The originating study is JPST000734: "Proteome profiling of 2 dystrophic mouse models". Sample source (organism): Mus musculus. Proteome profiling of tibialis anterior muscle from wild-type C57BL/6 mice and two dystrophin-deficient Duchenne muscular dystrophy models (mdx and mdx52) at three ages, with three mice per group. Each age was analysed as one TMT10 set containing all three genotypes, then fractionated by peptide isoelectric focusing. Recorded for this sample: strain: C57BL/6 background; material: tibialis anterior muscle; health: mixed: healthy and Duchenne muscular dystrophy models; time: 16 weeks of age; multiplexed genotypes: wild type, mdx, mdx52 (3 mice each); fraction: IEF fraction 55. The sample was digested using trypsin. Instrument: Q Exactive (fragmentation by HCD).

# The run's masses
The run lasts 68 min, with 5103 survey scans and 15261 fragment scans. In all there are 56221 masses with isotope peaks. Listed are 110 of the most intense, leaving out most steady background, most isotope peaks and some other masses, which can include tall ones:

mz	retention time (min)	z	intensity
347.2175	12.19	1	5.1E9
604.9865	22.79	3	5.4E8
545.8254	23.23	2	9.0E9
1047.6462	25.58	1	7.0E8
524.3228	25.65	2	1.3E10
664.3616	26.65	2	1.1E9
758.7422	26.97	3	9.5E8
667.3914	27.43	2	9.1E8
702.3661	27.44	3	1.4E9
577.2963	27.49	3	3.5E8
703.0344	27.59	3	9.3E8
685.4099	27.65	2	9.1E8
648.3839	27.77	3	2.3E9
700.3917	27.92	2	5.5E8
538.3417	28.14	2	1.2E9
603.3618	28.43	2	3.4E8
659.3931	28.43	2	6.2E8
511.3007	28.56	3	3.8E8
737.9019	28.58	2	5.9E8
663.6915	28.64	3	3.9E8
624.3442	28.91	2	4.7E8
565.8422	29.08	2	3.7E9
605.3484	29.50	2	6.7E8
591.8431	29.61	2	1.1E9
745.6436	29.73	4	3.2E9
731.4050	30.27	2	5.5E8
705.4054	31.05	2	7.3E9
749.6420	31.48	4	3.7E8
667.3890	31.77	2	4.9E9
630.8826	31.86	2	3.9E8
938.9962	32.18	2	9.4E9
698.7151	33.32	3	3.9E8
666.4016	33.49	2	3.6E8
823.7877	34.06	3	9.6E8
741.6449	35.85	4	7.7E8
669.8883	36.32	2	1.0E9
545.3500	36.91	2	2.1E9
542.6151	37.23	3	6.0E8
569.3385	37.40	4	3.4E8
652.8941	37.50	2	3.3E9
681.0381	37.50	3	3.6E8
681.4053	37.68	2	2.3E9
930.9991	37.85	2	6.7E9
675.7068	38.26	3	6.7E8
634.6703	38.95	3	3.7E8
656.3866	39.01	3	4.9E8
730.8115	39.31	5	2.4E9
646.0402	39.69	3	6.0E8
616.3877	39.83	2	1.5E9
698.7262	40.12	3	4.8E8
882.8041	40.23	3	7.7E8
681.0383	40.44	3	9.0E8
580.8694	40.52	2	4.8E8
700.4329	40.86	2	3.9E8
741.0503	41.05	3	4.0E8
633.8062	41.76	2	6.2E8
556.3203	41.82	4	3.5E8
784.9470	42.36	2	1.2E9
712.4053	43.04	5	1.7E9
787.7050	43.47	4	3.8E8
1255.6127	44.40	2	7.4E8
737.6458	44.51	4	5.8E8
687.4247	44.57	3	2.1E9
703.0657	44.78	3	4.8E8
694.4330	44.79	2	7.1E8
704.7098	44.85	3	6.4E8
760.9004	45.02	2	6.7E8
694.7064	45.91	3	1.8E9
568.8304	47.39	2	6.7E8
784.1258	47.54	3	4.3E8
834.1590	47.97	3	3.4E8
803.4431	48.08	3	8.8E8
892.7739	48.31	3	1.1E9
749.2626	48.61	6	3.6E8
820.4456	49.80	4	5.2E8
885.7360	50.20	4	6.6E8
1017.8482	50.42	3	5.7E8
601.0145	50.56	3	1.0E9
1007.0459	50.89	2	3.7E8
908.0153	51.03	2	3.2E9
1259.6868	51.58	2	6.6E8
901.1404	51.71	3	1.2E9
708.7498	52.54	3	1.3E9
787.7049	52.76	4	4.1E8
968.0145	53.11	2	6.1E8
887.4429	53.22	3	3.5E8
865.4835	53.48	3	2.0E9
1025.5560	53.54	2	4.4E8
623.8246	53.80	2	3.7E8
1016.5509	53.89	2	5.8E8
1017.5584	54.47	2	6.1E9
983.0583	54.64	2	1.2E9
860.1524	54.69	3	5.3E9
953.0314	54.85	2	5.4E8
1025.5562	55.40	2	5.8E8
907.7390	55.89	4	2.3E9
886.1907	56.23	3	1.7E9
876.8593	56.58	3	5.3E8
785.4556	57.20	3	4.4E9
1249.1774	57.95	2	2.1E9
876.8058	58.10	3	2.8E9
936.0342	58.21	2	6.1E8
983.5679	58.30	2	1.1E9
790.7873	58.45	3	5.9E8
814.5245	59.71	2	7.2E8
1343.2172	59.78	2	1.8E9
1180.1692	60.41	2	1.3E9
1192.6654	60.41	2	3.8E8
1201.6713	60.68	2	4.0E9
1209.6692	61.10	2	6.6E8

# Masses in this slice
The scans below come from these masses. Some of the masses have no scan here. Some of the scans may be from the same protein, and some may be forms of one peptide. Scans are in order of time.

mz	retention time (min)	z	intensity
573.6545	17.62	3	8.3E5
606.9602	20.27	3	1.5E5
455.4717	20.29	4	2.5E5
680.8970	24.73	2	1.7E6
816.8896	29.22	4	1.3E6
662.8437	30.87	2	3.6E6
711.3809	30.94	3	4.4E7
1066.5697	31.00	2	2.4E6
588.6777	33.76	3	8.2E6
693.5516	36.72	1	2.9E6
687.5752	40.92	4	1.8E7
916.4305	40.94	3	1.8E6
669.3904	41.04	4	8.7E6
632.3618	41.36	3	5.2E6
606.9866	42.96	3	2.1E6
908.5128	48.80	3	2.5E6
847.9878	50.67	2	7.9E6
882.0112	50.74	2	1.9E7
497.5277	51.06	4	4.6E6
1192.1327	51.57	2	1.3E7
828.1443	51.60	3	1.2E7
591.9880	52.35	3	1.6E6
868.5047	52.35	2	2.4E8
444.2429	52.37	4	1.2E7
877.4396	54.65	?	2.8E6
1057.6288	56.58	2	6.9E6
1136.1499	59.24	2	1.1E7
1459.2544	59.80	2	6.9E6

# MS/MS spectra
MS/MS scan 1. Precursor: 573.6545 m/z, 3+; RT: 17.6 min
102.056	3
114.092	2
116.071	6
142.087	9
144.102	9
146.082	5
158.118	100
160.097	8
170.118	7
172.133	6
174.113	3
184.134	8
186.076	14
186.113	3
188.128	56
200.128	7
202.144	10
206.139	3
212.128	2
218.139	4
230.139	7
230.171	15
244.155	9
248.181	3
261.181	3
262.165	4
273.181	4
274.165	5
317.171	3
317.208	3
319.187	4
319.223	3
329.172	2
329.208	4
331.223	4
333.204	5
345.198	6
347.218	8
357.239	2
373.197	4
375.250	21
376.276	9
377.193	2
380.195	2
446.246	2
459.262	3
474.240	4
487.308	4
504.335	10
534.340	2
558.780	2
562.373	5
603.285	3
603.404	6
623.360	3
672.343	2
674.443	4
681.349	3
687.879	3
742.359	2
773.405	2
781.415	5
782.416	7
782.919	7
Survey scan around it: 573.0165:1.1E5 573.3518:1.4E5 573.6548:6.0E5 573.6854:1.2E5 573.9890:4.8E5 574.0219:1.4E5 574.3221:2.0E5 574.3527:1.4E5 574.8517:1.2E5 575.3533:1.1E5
Peak identities:
376.276: y_1
504.335: y_2
603.404: y_3
674.443: y_4
623.360: y_9++
687.879: y_10++
345.198: b_1
474.240: b_2
603.285: b_3
380.195: b_4++
558.780: b_8++
672.343: b_10++
487.308: y_2-NH3
244.155: y_2-NH3++
329.208: y_4-NH3++
742.359: b_4-NH3
446.246: a_2
102.056: imm E
230.171: cleaved tag
Likeliest peptide: (tmt)-DEERGQTAVQK(tmt)
Estimated probability: 99%
Protein: Carbonyl reductase [NADPH] 1 (Cbr1, P48758)

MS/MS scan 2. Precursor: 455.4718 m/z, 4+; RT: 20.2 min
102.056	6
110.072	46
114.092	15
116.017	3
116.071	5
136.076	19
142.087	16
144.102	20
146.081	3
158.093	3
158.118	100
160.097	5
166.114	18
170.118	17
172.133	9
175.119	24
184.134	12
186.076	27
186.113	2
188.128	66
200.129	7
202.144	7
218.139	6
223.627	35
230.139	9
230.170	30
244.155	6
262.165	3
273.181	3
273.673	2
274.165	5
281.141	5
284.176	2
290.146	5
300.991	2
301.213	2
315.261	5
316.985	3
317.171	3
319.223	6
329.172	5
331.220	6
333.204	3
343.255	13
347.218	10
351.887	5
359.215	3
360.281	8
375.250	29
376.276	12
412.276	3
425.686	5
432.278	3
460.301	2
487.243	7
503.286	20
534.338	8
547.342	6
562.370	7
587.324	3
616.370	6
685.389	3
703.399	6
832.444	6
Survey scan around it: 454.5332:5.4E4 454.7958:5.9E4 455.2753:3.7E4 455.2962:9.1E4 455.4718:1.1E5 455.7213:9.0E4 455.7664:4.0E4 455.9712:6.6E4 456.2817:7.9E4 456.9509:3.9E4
Peak identities:
175.119: y_1
331.220: y_2
166.114: y_2++
223.627: y_3++
281.141: y_4++
425.686: y_7++
343.255: b_1
503.286: b_2
616.370: b_3
703.399: b_4
832.444: b_5
158.093: y_1-NH3
685.389: b_4-H2O
315.261: a_1
102.056: imm E
110.072: imm H
230.170: cleaved tag
Likeliest peptide: (tmt)-LC(cam)LSEHSSDDDRR
Estimated probability: 99%
Protein: Reversion-inducing cysteine-rich protein with Kazal motifs (Reck, Q9Z0J1)

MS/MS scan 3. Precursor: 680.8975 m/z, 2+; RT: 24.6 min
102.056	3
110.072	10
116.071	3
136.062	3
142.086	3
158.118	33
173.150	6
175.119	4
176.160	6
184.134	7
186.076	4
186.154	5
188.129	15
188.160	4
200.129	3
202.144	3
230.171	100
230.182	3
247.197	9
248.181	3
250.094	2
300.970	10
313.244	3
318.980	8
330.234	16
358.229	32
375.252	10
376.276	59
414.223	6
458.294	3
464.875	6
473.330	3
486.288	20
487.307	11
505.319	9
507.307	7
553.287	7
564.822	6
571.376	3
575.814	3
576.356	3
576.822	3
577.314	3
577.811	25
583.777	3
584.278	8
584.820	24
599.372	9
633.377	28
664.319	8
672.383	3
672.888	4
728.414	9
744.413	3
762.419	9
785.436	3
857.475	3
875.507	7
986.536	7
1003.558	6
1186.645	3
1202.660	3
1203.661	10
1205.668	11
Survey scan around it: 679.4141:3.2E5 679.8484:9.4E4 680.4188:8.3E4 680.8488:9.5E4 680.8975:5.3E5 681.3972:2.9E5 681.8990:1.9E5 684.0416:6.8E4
Peak identities:
376.276: y_1
505.319: y_2
576.356: y_3
633.377: y_4
762.419: y_5
875.507: y_6
1003.558: y_7
358.229: b_1
486.288: b_2
599.372: b_3
728.414: b_4
785.436: b_5
487.307: y_2-H2O
744.413: y_5-H2O
986.536: y_7-NH3
330.234: a_1
458.294: a_2
571.376: a_3
672.383: precursor-NH3++
102.056: imm E
230.171: cleaved tag
672.888: precursor-NH3++ isotope
Likeliest peptide: (tmt)-QQLEGAEK(tmt)
Estimated probability: 99%
Protein: CAP-Gly domain-containing linker protein 1 (Clip1, Q922J3)

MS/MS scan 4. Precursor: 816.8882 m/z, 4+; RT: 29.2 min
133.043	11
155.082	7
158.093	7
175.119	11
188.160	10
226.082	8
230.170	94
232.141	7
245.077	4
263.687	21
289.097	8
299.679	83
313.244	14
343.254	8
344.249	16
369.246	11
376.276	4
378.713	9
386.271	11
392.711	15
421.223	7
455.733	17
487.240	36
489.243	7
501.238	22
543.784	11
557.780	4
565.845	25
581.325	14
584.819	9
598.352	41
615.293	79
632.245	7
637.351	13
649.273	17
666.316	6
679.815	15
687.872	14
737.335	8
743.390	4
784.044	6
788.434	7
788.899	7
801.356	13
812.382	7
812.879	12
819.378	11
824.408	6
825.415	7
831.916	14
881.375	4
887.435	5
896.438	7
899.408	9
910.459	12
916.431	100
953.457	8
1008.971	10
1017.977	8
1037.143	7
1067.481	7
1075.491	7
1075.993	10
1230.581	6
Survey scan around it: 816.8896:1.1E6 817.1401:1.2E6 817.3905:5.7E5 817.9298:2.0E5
Peak identities:
175.119: y_1
232.141: y_2
386.271: b_1
598.352: b_3
299.679: b_3++
392.711: b_5++
421.223: b_6++
501.238: b_7++
158.093: y_1-NH3
581.325: b_3-NH3
824.408: b_6-NH3
812.382: precursor-H2O++++
133.043: imm C(cam)
230.170: cleaved tag
Likeliest peptide: (tmt)-RPDGEGC(cam)VDENEC(cam)RTK(tmt)PGIC(cam)EN(deam)GR
Estimated probability: 60%
Competing matches: (tmt)-RPDGEGC(cam)VDEN(deam)EC(cam)RTK(tmt)PGIC(cam)ENGR - 25%; (tmt)-RPDGEGC(cam)VDENEC(cam)RTK(tmt)PGIC(cam)ENGR selected as M+1 - 5%
Protein: Fibrillin-2 (Fbn2, Q61555)

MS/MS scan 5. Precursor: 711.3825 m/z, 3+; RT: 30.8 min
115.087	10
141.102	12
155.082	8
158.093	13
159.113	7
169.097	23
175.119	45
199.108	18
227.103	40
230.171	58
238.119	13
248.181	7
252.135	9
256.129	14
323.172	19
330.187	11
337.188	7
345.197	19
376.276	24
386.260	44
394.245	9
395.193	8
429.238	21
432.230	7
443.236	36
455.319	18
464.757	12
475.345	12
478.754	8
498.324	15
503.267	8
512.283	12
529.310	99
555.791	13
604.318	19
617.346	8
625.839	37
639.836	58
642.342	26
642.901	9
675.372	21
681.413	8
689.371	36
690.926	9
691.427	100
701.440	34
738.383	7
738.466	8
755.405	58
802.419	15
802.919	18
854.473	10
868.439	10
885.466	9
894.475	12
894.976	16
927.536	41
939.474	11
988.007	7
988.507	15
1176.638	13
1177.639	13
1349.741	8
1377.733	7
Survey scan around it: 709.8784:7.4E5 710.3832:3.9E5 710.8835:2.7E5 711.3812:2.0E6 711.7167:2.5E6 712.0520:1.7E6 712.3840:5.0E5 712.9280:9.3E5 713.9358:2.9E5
Peak identities:
175.119: y_1
529.310: y_5
755.405: y_7
854.473: y_8
1176.638: y_12
894.475: y_18++
345.197: b_1
432.230: b_2
503.267: b_3
330.187: b_4++
885.466: b_6
443.236: b_6++
478.754: b_7++
555.791: b_9++
604.318: b_10++
639.836: b_11++
1377.733: b_12
689.371: b_12++
802.419: b_14++
158.093: y_1-NH3
512.283: y_5-NH3
738.383: y_7-NH3
642.342: b_4-NH3
868.439: b_6-NH3
939.474: b_7-NH3
1349.741: a_12
141.102: internal-AP-CO
155.082: internal-PG
169.097: internal-AP
199.108: internal-PE-CO
227.103: internal-PE
238.119: internal-PAS-H2O
252.135: internal-PGP
256.129: internal-PAS
323.172: internal-APGP
395.193: internal-PEAP
230.171: cleaved tag
802.919: b_14++ isotope
894.976: y_18++ isotope
1177.639: y_12 isotope
Likeliest peptide: (tmt)-N(deam)SARPEAPGPAVPEPASVR
Estimated probability: 99%
Protein: Synaptopodin 2-like protein (Synpo2l, Q8BWB1)

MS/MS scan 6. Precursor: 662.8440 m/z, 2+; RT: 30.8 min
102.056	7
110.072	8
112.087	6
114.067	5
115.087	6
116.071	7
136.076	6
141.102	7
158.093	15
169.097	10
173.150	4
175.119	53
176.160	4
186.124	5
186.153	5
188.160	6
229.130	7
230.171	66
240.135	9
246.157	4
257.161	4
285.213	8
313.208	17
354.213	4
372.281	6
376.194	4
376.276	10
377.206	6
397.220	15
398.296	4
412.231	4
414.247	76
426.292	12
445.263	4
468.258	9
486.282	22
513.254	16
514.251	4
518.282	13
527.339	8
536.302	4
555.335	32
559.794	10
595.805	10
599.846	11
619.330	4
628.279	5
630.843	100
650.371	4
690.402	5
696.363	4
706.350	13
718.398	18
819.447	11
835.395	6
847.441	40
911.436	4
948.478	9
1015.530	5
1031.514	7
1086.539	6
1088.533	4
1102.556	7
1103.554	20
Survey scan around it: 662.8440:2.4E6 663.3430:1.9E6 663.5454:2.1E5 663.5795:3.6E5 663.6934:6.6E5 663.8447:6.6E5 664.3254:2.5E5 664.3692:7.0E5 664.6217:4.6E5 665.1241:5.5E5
Peak identities:
175.119: y_1
246.157: y_2
414.247: y_4
706.350: y_6
835.395: y_7
948.478: y_8
377.206: b_1
619.330: b_3
911.436: b_5
158.093: y_1-NH3
229.130: y_2-NH3
397.220: y_4-NH3
426.292: b_2-CH4SO
555.335: b_3-CH4SO
718.398: b_4-CH4SO
847.441: b_5-CH4SO
1015.530: b_7-CH4SO
630.843: precursor-CH4SO++
240.135: internal-PAA
102.056: imm E
112.087: imm R-NH3
136.076: imm Y
230.171: cleaved tag
Likeliest peptide: (tmt)-M(ox)LEYEPAAR
Estimated probability: 99%
Protein: Dual specificity tyrosine-phosphorylation-regulated kinase 1B (Dyrk1b, Q9Z188)

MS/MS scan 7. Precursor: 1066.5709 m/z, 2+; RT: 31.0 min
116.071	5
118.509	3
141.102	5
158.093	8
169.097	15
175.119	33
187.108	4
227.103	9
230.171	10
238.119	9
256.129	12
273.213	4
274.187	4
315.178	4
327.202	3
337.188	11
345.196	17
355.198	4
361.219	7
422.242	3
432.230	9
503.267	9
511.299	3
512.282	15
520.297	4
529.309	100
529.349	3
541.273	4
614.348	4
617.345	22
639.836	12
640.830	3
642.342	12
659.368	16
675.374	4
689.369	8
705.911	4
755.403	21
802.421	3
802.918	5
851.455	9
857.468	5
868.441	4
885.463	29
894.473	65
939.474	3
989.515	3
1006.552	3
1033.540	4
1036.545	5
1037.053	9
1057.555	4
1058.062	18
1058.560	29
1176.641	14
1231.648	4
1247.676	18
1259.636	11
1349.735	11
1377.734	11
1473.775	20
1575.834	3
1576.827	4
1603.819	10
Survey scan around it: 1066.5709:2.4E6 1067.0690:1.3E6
Same neutral mass as scan 5, at another charge and at about the same time. Shared peaks include that scan's b_12, b_12++, b_14++, y_1, y_5, y_7, y_12 and y_18++.
Peak identities:
175.119: y_1
274.187: y_2
361.219: y_3
529.309: y_5
755.403: y_7
1176.641: y_12
1247.676: y_13
1473.775: y_15
894.473: y_18++
345.196: b_1
432.230: b_2
503.267: b_3
659.368: b_4
885.463: b_6
639.836: b_11++
1377.734: b_12
689.369: b_12++
1603.819: b_14
802.421: b_14++
158.093: y_1-NH3
511.299: y_5-H2O
512.282: y_5-NH3
642.342: b_4-NH3
868.441: b_6-NH3
939.474: b_7-NH3
857.468: a_6
1349.735: a_12
1575.834: a_14
1057.555: precursor-H2O++
1058.062: precursor-NH3++
141.102: internal-AP-CO
169.097: internal-AP
187.108: internal-SV
227.103: internal-PE
238.119: internal-PAS-H2O
256.129: internal-PAS
315.178: internal-SAR
355.198: internal-PASV
422.242: internal-PGPAV
230.171: cleaved tag
802.918: b_14++ isotope
1058.560: precursor-NH3++ isotope
1576.827: a_14 isotope
Likeliest peptide: (tmt)-N(deam)SARPEAPGPAVPEPASVR
Estimated probability: 99%
Protein: Synaptopodin 2-like protein (Synpo2l, Q8BWB1)

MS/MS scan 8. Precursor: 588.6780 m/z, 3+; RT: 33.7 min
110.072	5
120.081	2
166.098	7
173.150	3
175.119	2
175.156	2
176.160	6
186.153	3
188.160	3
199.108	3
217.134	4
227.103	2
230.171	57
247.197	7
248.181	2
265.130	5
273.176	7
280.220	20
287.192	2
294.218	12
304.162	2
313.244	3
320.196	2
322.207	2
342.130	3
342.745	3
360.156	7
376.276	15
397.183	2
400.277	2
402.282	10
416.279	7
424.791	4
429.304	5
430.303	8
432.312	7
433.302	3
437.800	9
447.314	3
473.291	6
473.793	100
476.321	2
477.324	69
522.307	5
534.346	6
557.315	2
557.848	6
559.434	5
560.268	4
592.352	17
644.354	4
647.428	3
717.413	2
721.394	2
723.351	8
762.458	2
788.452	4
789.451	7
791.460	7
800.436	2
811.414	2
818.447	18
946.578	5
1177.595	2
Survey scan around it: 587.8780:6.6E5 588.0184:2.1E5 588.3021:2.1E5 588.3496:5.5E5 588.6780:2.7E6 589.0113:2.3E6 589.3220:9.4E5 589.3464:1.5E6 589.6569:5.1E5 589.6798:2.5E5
Peak identities:
376.276: y_1
477.324: y_2
592.352: y_3
721.394: y_4
818.447: y_5
1177.595: y_8
294.218: b_1++
342.745: b_2++
416.279: b_3++
946.578: b_4
473.793: b_4++
644.354: b_7++
800.436: y_5-H2O
559.434: a_1
199.108: internal-PE-CO
227.103: internal-PE
342.130: internal-DPE
360.156: internal-PFD
120.081: imm F
230.171: cleaved tag
Likeliest peptide: (tmt)-K(tmt)PFDPEN(deam)TK(tmt)
Estimated probability: 99%
Protein: Alpha-1-antitrypsin 1-5 (Serpina1e, Q00898)

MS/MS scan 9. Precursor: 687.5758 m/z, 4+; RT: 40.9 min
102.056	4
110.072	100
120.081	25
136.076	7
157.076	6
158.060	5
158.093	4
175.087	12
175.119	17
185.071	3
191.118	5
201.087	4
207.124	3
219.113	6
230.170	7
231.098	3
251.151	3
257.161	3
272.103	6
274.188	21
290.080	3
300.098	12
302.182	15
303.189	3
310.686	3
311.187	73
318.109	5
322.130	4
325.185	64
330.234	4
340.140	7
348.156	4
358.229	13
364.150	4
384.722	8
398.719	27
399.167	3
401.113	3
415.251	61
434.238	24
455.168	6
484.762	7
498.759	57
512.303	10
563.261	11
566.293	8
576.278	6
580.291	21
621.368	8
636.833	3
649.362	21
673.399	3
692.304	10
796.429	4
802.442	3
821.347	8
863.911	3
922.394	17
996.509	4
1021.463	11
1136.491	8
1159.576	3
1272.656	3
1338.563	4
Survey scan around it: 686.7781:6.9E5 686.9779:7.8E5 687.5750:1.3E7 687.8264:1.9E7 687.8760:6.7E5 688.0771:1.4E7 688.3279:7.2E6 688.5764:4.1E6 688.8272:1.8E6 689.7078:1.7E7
Peak identities:
175.119: y_1
274.188: y_2
563.261: y_4
692.304: y_5
821.347: y_6
922.394: y_7
1021.463: y_8
1136.491: y_9
1338.563: y_10
358.229: b_1
415.251: b_2
512.303: b_3
649.362: b_4
325.185: b_4++
796.429: b_5
398.719: b_5++
434.238: b_6++
996.509: b_7
498.759: b_7++
1159.576: b_8
580.291: b_8++
1272.656: b_9
636.833: b_9++
863.911: b_12++
576.278: b_12+++
158.093: y_1-NH3
257.161: y_2-NH3
330.234: a_1
621.368: a_4
191.118: internal-FA-CO
201.087: internal-AE
219.113: internal-FA
231.098: internal-TE
251.151: internal-LH
290.080: internal-EC(cam)
318.109: internal-W(ox)D
340.140: internal-HW(ox)
348.156: internal-FAE
364.150: internal-AEY
455.168: internal-HW(ox)D
102.056: imm E
110.072: imm H
120.081: imm F
136.076: imm Y
230.170: cleaved tag
Likeliest peptide: (tmt)-QGPHFAEYLHW(ox)DVTEEC(cam)EVR
Estimated probability: 90%
Protein: Myomesin 2 (Myom2, Q14BI5)

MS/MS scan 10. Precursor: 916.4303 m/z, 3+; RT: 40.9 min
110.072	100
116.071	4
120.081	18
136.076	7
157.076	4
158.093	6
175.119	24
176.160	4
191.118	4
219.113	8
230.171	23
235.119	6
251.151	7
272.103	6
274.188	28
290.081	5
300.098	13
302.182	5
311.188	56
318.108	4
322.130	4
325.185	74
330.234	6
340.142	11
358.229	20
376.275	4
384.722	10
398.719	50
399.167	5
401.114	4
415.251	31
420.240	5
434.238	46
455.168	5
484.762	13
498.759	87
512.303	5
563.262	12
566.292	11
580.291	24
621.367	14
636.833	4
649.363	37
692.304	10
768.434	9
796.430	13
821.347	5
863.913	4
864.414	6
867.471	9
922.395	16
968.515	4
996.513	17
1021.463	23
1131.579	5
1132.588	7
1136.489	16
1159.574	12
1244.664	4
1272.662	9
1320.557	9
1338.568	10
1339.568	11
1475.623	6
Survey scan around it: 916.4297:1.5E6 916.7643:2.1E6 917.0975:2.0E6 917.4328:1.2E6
The same neutral mass as scan 9, in a different charge state and at about the same time. The peaks in common include scan 9's y_2, y_4, y_5, y_6, y_7, y_8, y_9 and y_10.
Peak identities:
175.119: y_1
274.188: y_2
563.262: y_4
692.304: y_5
821.347: y_6
922.395: y_7
1021.463: y_8
1136.489: y_9
1338.568: y_10
1475.623: y_11
358.229: b_1
415.251: b_2
512.303: b_3
649.363: b_4
325.185: b_4++
796.430: b_5
398.719: b_5++
867.471: b_6
434.238: b_6++
996.513: b_7
498.759: b_7++
1159.574: b_8
580.291: b_8++
1272.662: b_9
636.833: b_9++
863.913: b_12++
158.093: y_1-NH3
1320.557: y_10-H2O
330.234: a_1
621.367: a_4
768.434: a_5
968.515: a_7
1131.579: a_8
1244.664: a_9
191.118: internal-FA-CO
219.113: internal-FA
235.119: internal-PH
251.151: internal-LH
290.081: internal-EC(cam)
318.108: internal-W(ox)D
340.142: internal-HW(ox)
455.168: internal-HW(ox)D
110.072: imm H
120.081: imm F
136.076: imm Y
230.171: cleaved tag
864.414: b_12++ isotope
1339.568: y_10 isotope
Likeliest peptide: (tmt)-QGPHFAEYLHW(ox)DVTEEC(cam)EVR
Estimated probability: 90%
Protein: Myomesin 2 (Myom2, Q14BI5)

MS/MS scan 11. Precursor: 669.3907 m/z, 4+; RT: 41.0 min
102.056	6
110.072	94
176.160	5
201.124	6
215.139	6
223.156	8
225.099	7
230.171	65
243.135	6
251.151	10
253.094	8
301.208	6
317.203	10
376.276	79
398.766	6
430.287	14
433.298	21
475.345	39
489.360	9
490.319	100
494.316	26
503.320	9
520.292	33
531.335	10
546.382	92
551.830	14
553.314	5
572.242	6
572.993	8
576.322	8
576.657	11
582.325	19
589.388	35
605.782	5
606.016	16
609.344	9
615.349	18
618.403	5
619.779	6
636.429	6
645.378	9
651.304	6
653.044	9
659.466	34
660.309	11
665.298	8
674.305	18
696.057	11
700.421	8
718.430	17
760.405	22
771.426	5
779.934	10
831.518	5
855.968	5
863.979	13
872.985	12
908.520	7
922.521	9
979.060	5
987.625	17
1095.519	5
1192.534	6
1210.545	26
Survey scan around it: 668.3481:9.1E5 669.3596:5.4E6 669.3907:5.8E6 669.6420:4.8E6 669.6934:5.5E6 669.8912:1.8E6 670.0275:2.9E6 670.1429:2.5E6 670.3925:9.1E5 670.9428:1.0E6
Peak identities:
376.276: y_1
433.298: y_2
490.319: y_3
589.388: y_4
718.430: y_5
831.518: y_6
301.208: b_1
987.625: b_5
494.316: b_5++
551.830: b_6++
779.934: b_10++
520.292: b_10+++
553.314: b_11+++
872.985: b_12++
582.325: b_12+++
922.521: b_13++
615.349: b_13+++
979.060: b_14++
653.044: b_14+++
696.057: b_15+++
700.421: y_5-H2O
771.426: b_10-NH3++
863.979: b_12-H2O++
215.139: internal-TL
243.135: internal-LE
102.056: imm E
230.171: cleaved tag
Likeliest peptide: (tmt)-ATLK(tmt)DDRGQDVSVLEVGGK(tmt)
Estimated probability: 99%
Protein: Myomesin 2 (Myom2, Q14BI5)

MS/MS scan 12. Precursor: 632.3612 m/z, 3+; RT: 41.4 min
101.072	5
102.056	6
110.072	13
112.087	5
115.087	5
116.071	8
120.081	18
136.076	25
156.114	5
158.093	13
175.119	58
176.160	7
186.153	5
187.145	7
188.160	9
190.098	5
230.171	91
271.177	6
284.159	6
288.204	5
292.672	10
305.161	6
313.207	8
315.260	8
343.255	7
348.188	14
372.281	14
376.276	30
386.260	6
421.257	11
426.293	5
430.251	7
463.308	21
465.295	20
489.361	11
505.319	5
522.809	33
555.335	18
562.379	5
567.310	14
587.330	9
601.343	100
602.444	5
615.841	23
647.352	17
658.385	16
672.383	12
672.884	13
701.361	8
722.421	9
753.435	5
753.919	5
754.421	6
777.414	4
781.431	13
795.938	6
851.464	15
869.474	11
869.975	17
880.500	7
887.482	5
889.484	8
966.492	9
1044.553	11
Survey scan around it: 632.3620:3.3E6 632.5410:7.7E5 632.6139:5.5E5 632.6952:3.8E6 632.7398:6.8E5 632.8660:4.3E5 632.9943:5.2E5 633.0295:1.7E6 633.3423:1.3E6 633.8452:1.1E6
Peak identities:
175.119: y_1
288.204: y_2
722.421: y_6
851.464: y_7
966.492: y_8
343.255: b_1
465.295: b_4++
522.809: b_5++
587.330: b_6++
615.841: b_7++
672.383: b_8++
753.919: b_9++
158.093: y_1-NH3
271.177: y_2-NH3
315.260: a_1
102.056: imm E
112.087: imm R-NH3
136.076: imm Y
230.171: cleaved tag
672.884: b_8++ isotope
754.421: b_9++ isotope
Likeliest peptide: (tmt)-LNK(tmt)DDEGLYTLR
Estimated probability: 99%
Protein: Myomesin 2 (Myom2, Q14BI5)

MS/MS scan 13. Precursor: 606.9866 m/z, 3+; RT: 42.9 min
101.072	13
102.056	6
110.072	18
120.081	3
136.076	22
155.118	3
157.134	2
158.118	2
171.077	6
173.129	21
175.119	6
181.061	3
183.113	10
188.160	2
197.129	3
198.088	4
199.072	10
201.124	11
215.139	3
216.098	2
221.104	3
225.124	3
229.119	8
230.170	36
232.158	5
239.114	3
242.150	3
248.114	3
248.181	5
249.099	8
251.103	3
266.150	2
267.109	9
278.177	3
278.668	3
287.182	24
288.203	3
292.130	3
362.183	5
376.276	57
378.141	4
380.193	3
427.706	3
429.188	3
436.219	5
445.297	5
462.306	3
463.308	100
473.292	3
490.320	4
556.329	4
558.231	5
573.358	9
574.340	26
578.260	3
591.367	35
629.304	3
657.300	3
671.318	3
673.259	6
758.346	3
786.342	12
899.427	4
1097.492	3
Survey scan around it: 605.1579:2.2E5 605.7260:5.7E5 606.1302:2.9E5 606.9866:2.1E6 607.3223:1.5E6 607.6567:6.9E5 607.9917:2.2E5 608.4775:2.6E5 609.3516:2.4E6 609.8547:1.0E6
Peak identities:
376.276: y_1
463.308: y_2
232.158: y_2++
591.367: y_3
229.119: b_2
657.300: b_5
786.342: b_6
899.427: b_7
445.297: y_2-H2O
573.358: y_3-H2O
574.340: y_3-NH3
287.182: y_3-H2O++
1097.492: b_9-H2O
201.124: a_2
629.304: a_5
758.346: a_6
198.088: internal-QS-H2O
216.098: internal-QS
239.114: internal-HE-CO
242.150: internal-LQ
249.099: internal-HE-H2O
267.109: internal-HE
292.130: internal-YQ
362.183: internal-HEI-H2O
380.193: internal-HEI
429.188: internal-YQH
558.231: internal-YQHE
101.072: imm Q
102.056: imm E
110.072: imm H
136.076: imm Y
230.170: cleaved tag
Likeliest peptide: LDYQHEIESLQSK(tmt)
Estimated probability: 99%
Protein: CAP-Gly domain-containing linker protein 1 (Clip1, Q922J3)

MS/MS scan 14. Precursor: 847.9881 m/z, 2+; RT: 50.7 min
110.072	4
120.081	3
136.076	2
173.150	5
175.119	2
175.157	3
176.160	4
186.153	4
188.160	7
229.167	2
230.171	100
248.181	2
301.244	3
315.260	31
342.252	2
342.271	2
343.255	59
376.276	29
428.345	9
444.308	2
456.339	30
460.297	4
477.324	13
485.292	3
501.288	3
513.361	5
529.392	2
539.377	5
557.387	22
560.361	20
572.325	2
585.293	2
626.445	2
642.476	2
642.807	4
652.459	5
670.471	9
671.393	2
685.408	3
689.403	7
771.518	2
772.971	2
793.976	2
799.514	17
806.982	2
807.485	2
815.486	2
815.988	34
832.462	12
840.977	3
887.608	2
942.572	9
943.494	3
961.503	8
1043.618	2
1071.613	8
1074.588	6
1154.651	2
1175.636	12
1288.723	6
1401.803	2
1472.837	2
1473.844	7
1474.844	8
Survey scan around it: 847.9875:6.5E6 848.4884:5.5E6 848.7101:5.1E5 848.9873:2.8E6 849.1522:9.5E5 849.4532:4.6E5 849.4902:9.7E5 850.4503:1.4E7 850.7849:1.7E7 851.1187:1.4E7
Peak identities:
376.276: y_1
477.324: y_2
343.255: b_1
456.339: b_2
557.387: b_3
670.471: b_4
799.514: b_5
942.572: b_6
1071.613: b_7
460.297: y_2-NH3
560.361: y_3-CH4SO
689.403: y_4-CH4SO
832.462: y_5-CH4SO
961.503: y_6-CH4SO
1074.588: y_7-CH4SO
1175.636: y_8-CH4SO
1288.723: y_9-CH4SO
539.377: b_3-H2O
652.459: b_4-H2O
1154.651: b_8-CH4SO
315.260: a_1
428.345: a_2
529.392: a_3
642.476: a_4
771.518: a_5
1043.618: a_7
815.988: precursor-CH4SO++
230.171: cleaved tag
Likeliest peptide: (tmt)-LITLEE(me)EM(ox)TK(tmt)
Estimated probability: 85%
Protein: Protein disulfide-isomerase (P4hb, P09103)

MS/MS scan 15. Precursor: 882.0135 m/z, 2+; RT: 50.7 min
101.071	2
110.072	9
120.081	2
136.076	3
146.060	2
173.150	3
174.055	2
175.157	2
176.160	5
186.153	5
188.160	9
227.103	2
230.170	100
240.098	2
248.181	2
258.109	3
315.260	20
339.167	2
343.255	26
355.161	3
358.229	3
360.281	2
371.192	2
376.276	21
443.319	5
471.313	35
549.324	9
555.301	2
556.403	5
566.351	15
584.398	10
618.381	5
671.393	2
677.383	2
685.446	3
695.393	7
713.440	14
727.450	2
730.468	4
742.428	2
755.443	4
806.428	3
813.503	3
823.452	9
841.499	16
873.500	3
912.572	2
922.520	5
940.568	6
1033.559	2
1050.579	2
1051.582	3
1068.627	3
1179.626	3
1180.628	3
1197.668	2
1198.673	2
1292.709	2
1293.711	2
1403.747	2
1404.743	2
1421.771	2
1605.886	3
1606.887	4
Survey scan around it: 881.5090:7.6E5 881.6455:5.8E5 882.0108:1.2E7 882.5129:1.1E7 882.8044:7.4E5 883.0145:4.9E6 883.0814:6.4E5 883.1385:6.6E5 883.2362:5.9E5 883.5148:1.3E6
Peak identities:
922.520: y_5
1051.582: y_6
1179.626: y_7
1292.709: y_8
343.255: b_1
471.313: b_3
584.398: b_4
841.499: b_6
1033.559: y_6-H2O
1403.747: y_10-NH3
315.260: a_1
443.319: a_3
556.403: a_4
813.503: a_6
873.500: precursor-NH3++
371.192: internal-IQE
101.071: imm Q
120.081: imm F
230.170: cleaved tag
1180.628: y_7 isotope
1293.711: y_8 isotope
1404.743: y_10-NH3 isotope
Likeliest peptide: (tmt)-LAGIQEFQDK(tmt)R
Estimated probability: 95%
Protein: Synaptojanin-1 (Synj1, Q8CHC4)

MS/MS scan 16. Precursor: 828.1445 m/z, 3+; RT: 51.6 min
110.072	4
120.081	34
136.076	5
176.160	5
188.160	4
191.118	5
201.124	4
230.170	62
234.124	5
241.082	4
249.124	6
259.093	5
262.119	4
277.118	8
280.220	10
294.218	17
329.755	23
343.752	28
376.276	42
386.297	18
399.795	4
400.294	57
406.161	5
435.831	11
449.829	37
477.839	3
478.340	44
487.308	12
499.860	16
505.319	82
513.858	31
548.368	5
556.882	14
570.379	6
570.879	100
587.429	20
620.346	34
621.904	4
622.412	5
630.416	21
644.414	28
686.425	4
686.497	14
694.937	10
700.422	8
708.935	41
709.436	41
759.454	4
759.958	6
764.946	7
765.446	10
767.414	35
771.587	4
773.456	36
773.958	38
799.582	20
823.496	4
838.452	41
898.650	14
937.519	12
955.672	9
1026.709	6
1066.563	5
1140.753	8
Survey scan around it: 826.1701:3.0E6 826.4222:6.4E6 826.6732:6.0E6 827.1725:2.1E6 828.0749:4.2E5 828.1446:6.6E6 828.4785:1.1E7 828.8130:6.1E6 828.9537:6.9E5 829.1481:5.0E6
Peak identities:
376.276: y_1
505.319: y_2
620.346: y_3
767.414: y_4
838.452: y_5
937.519: y_6
1066.563: y_7
587.429: b_1
294.218: b_1++
686.497: b_2
343.752: b_2++
799.582: b_3
400.294: b_3++
898.650: b_4
449.829: b_4++
955.672: b_5
478.340: b_5++
1026.709: b_6
513.858: b_6++
1140.753: b_7
570.879: b_7++
644.414: b_8++
708.935: b_9++
773.456: b_10++
487.308: y_2-H2O
700.422: b_9-NH3++
764.946: b_10-NH3++
771.587: a_3
234.124: internal-NF-CO
241.082: internal-EE-H2O
249.124: internal-FE-CO
259.093: internal-EE
262.119: internal-NF
277.118: internal-FE
406.161: internal-FEE
120.081: imm F
230.170: cleaved tag
709.436: b_9++ isotope
765.446: b_10-NH3++ isotope
773.958: b_10++ isotope
Likeliest peptide: (tmt)-K(tmt)VLVGANFEEVAFDEK(tmt)
Estimated probability: 99%
Protein: Protein disulfide-isomerase (P4hb, P09103)

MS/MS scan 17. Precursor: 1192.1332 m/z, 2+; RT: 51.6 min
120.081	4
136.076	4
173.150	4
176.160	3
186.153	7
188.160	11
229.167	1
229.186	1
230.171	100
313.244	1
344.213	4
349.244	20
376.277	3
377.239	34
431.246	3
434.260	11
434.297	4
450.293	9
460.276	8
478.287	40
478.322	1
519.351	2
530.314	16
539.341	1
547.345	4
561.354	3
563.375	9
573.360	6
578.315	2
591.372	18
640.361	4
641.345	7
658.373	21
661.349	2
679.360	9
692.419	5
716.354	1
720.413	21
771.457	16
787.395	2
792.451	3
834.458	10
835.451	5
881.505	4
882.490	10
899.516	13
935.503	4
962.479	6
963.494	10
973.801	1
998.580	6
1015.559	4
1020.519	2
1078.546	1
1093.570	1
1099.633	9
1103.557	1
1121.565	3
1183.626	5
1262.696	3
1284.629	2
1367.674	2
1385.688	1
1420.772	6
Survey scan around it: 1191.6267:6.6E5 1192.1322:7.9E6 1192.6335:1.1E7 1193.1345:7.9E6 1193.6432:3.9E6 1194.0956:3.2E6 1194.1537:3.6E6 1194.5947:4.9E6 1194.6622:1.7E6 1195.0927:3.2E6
Peak identities:
376.277: y_1
530.314: y_3
658.373: y_4
771.457: y_5
899.516: y_6
998.580: y_7
1099.633: y_8
1262.696: y_9
1420.772: y_11
377.239: b_1
478.287: b_2
591.372: b_3
720.413: b_4
834.458: b_5
963.494: b_6
1020.519: b_7
1121.565: b_8
1284.629: b_9
1385.688: b_10
640.361: y_4-H2O
641.345: y_4-NH3
881.505: y_6-H2O
882.490: y_6-NH3
460.276: b_2-H2O
573.360: b_3-H2O
1103.557: b_8-H2O
1367.674: b_10-H2O
349.244: a_1
450.293: a_2
563.375: a_3
692.419: a_4
935.503: a_6
1093.570: a_8
1183.626: precursor-NH3++
120.081: imm F
136.076: imm Y
230.171: cleaved tag
Likeliest peptide: (tmt)-FTIENEGTYTVQIQD(-h2o)GK(tmt)
Estimated probability: 90%
Protein: Myomesin 2 (Myom2, Q14BI5)

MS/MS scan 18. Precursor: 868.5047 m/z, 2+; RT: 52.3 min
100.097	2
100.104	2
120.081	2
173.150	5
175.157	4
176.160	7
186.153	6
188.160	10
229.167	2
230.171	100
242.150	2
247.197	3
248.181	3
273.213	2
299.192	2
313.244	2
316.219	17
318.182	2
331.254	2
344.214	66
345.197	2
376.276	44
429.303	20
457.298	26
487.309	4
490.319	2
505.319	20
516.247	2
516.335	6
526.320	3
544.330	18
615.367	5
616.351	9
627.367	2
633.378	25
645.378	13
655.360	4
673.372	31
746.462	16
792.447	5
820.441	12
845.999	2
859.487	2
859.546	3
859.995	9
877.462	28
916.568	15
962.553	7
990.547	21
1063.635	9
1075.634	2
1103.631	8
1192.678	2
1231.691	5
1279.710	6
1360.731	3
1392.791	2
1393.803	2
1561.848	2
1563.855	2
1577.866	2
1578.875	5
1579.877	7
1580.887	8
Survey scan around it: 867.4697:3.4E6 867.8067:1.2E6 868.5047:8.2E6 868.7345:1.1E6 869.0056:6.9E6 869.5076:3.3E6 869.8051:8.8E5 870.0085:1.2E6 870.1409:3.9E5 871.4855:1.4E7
Peak identities:
376.276: y_1
505.319: y_2
633.378: y_3
746.462: y_4
859.546: y_5
916.568: y_6
1063.635: y_7
1192.678: y_8
1279.710: y_9
1392.791: y_10
344.214: b_1
457.298: b_2
544.330: b_3
673.372: b_4
820.441: b_5
877.462: b_6
990.547: b_7
1103.631: b_8
1231.691: b_9
1360.731: b_10
487.309: y_2-H2O
615.367: y_3-H2O
616.351: y_3-NH3
526.320: b_3-H2O
655.360: b_4-H2O
316.219: a_1
429.303: a_2
516.335: a_3
645.378: a_4
792.447: a_5
962.553: a_7
1075.634: a_8
859.995: precursor-NH3++
242.150: internal-IQ
318.182: internal-FGL
120.081: imm F
230.171: cleaved tag
1393.803: y_10 isotope
Likeliest peptide: (tmt)-NLSEFGLIQEK(tmt)
Estimated probability: 99%
Protein: Complex I assembly factor ACAD9, mitochondrial (Acad9, Q8JZN5)

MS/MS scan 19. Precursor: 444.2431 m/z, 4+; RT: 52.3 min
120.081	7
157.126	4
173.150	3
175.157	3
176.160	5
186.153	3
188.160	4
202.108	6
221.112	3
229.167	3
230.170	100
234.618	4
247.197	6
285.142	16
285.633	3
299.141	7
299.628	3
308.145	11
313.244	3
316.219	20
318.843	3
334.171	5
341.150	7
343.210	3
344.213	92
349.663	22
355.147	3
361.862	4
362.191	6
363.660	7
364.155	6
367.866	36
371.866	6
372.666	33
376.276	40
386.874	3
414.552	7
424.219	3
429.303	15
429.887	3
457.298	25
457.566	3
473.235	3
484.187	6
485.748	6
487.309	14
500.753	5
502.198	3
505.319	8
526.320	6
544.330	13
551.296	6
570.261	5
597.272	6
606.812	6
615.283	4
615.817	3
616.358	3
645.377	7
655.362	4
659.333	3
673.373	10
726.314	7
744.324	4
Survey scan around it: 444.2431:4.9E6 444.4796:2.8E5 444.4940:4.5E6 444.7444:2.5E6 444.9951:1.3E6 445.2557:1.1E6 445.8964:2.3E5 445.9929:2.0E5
Against scan 18, the neutral mass is about 37.95 Da heavier. Recurring here: that scan's b_1, b_2, b_3, b_4 and y_1.
Peak identities:
376.276: y_1
551.296: y_7++
615.817: y_8++
659.333: y_9++
344.213: b_1
457.298: b_2
544.330: b_3
673.373: b_4
606.812: y_8-H2O++
526.320: b_3-H2O
655.362: b_4-H2O
316.219: a_1
429.303: a_2
645.377: a_4
120.081: imm F
230.170: cleaved tag
Likeliest peptide: (tmt)-NLSEFGLIQEK(tmt), carrying a calcium ion in place of two protons (+37.947 Da) at an undetermined site
Estimated probability: 90%
Protein: Complex I assembly factor ACAD9, mitochondrial (Acad9, Q8JZN5)

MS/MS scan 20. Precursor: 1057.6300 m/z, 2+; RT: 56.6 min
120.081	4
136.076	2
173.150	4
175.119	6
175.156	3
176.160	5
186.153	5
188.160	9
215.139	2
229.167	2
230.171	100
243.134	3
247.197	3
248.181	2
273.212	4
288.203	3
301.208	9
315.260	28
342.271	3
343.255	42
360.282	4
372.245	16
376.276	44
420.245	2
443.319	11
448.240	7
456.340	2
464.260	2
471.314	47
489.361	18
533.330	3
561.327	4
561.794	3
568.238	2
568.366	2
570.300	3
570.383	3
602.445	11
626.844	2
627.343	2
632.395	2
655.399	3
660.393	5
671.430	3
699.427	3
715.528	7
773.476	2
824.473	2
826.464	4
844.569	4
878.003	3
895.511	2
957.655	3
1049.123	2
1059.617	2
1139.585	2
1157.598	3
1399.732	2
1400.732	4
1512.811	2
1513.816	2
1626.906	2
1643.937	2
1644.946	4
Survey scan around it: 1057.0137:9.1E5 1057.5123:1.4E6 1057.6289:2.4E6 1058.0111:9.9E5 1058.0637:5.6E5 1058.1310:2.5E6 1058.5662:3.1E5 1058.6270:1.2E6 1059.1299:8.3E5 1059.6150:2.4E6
Peak identities:
376.276: y_1
489.361: y_2
602.445: y_3
715.528: y_4
844.569: y_5
957.655: y_6
1643.937: y_13
343.255: b_1
471.314: b_2
568.366: b_3
655.399: b_4
826.464: b_6
1157.598: b_9
1399.732: b_11
1512.811: b_12
1626.906: y_13-NH3
1139.585: b_9-H2O
315.260: a_1
443.319: a_2
1049.123: precursor-NH3++
215.139: internal-TL
243.134: internal-LE
230.171: cleaved tag
1400.732: b_11 isotope
1513.816: b_12 isotope
1644.946: y_13 isotope
Likeliest peptide: (tmt)-IQPSGNTETLELLIK(tmt)
Estimated probability: 99%
Protein: Poly(A) RNA polymerase, mitochondrial (Mtpap, Q9D0D3)

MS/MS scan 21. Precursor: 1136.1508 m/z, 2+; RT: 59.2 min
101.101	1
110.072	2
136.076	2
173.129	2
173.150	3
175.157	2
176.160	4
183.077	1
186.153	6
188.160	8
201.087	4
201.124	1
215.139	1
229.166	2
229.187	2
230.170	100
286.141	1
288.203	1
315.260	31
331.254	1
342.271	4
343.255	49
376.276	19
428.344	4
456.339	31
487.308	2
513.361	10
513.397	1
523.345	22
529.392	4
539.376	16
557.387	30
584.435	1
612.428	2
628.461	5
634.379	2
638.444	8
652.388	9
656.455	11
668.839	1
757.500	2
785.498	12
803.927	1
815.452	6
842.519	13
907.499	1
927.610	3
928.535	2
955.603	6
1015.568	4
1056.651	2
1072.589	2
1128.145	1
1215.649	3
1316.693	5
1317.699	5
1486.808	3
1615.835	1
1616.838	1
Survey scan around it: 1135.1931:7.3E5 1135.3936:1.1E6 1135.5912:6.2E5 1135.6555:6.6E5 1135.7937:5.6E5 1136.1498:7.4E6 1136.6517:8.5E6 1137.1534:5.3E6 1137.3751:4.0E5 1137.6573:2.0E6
Peak identities:
376.276: y_1
523.345: y_2
652.388: y_3
815.452: y_4
928.535: y_5
1015.568: y_6
1072.589: y_7
1215.649: y_8
1316.693: y_9
1486.808: y_11
1615.835: y_12
343.255: b_1
456.339: b_2
557.387: b_3
656.455: b_4
785.498: b_5
842.519: b_6
955.603: b_7
1056.651: b_8
634.379: y_3-H2O
539.376: b_3-H2O
638.444: b_4-H2O
315.260: a_1
428.344: a_2
529.392: a_3
628.461: a_4
757.500: a_5
927.610: a_7
173.129: internal-TV-CO
183.077: internal-E(me)G-H2O
201.087: internal-E(me)G
201.124: internal-TV
215.139: internal-LT
286.141: internal-VEG
136.076: imm Y
230.170: cleaved tag
1317.699: y_9 isotope
1616.838: y_12 isotope
Likeliest peptide: (tmt)-ILTVEGLTE(me)GSLYEFK(tmt)
Estimated probability: 90%
Protein: Myomesin 2 (Myom2, Q14BI5)

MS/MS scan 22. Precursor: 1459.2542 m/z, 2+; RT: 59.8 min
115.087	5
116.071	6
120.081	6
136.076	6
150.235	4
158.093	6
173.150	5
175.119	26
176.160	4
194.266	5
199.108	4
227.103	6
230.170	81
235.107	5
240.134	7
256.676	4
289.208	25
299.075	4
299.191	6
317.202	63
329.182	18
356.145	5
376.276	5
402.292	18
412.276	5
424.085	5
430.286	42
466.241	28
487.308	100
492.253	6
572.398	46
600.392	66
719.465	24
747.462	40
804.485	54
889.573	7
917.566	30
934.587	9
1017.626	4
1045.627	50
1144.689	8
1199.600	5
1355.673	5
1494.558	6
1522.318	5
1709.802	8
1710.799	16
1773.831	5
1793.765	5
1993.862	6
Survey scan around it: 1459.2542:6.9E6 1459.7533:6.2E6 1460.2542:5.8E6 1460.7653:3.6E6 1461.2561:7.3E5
Peak identities:
175.119: y_1
317.202: b_1
430.286: b_2
487.308: b_3
600.392: b_4
747.462: b_5
804.485: b_6
917.566: b_7
1045.627: b_8
1144.689: b_9
158.093: y_1-NH3
412.276: b_2-H2O
289.208: a_1
402.292: a_2
572.398: a_4
719.465: a_5
889.573: a_7
1017.626: a_8
199.108: internal-PE-CO
227.103: internal-PE
235.107: internal-YA
356.145: internal-PEE
120.081: imm F
136.076: imm Y
230.170: cleaved tag
Likeliest peptide: (tmt)-SLGLFGIQVPEEYGGLGLSNTM(ox)YAR
Estimated probability: 90%
Protein: Complex I assembly factor ACAD9, mitochondrial (Acad9, Q8JZN5)

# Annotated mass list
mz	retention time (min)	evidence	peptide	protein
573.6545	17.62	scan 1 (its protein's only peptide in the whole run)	(tmt)-DEERGQTAVQK(tmt)	Cbr1 (rests on one peptide)
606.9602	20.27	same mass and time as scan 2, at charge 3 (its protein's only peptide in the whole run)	(tmt)-LC(cam)LSEHSSDDDRR	Reck (rests on one peptide)
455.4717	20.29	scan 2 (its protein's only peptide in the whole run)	(tmt)-LC(cam)LSEHSSDDDRR	Reck (rests on one peptide)
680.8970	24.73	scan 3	(tmt)-QQLEGAEK(tmt)	Clip1
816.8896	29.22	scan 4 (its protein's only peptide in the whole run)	(tmt)-RPDGEGC(cam)VDENEC(cam)RTK(tmt)PGIC(cam)EN(deam)GR (uncertain)	Fbn2 (rests on one peptide)
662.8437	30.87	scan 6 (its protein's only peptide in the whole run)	(tmt)-M(ox)LEYEPAAR	Dyrk1b (rests on one peptide)
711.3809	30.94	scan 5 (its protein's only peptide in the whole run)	(tmt)-N(deam)SARPEAPGPAVPEPASVR	Synpo2l (rests on one peptide)
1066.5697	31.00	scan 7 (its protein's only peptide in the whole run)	(tmt)-N(deam)SARPEAPGPAVPEPASVR	Synpo2l (rests on one peptide)
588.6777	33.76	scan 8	(tmt)-K(tmt)PFDPEN(deam)TK(tmt)	Serpina1e
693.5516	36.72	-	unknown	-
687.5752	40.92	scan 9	(tmt)-QGPHFAEYLHW(ox)DVTEEC(cam)EVR	Myom2
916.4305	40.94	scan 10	(tmt)-QGPHFAEYLHW(ox)DVTEEC(cam)EVR	Myom2
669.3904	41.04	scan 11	(tmt)-ATLK(tmt)DDRGQDVSVLEVGGK(tmt)	Myom2
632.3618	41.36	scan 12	(tmt)-LNK(tmt)DDEGLYTLR	Myom2
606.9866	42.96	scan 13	LDYQHEIESLQSK(tmt)	Clip1
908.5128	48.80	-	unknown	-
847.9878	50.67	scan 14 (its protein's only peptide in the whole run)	(tmt)-LITLEE(me)EM(ox)TK(tmt)	P4hb (rests on one peptide)
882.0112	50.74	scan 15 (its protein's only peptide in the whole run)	(tmt)-LAGIQEFQDK(tmt)R	Synj1 (rests on one peptide)
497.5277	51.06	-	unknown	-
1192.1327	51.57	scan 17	(tmt)-FTIENEGTYTVQIQD(-h2o)GK(tmt)	Myom2
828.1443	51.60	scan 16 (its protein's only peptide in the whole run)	(tmt)-K(tmt)VLVGANFEEVAFDEK(tmt)	P4hb (rests on one peptide)
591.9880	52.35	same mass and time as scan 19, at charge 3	(tmt)-NLSEFGLIQEK(tmt) with a calcium ion in place of two protons (+37.947 Da) (unlocalised)	Acad9
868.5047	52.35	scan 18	(tmt)-NLSEFGLIQEK(tmt)	Acad9
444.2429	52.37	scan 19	(tmt)-NLSEFGLIQEK(tmt), carrying a calcium ion in place of two protons (+37.947 Da) at an undetermined site	Acad9
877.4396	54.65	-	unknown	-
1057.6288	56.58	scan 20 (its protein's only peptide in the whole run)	(tmt)-IQPSGNTETLELLIK(tmt)	Mtpap (rests on one peptide)
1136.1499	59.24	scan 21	(tmt)-ILTVEGLTE(me)GSLYEFK(tmt)	Myom2
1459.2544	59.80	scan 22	(tmt)-SLGLFGIQVPEEYGGLGLSNTM(ox)YAR	Acad9

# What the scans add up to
- Scans 3 and 13: 2 peptides of CAP-Gly domain-containing linker protein 1 (Clip1, Q922J3). These scans cover residues 621-633 and 748-755 of its 1391 residues.
- Scans 9, 10, 11, 12, 17 and 21: 5 peptides of Myomesin 2 (Myom2, Q14BI5). These scans cover residues 345-356, 769-784, 1080-1096, 1128-1147 and 1200-1218 of its 1463 residues.
- Scans 14 and 16: 2 peptides of Protein disulfide-isomerase (P4hb, P09103). These scans cover residues 319-328 and 372-387 of its 509 residues.
- Scans 18, 19 and 22: 2 peptides of Complex I assembly factor ACAD9, mitochondrial (Acad9, Q8JZN5). These scans cover residues 107-131 and 339-349 of its 625 residues.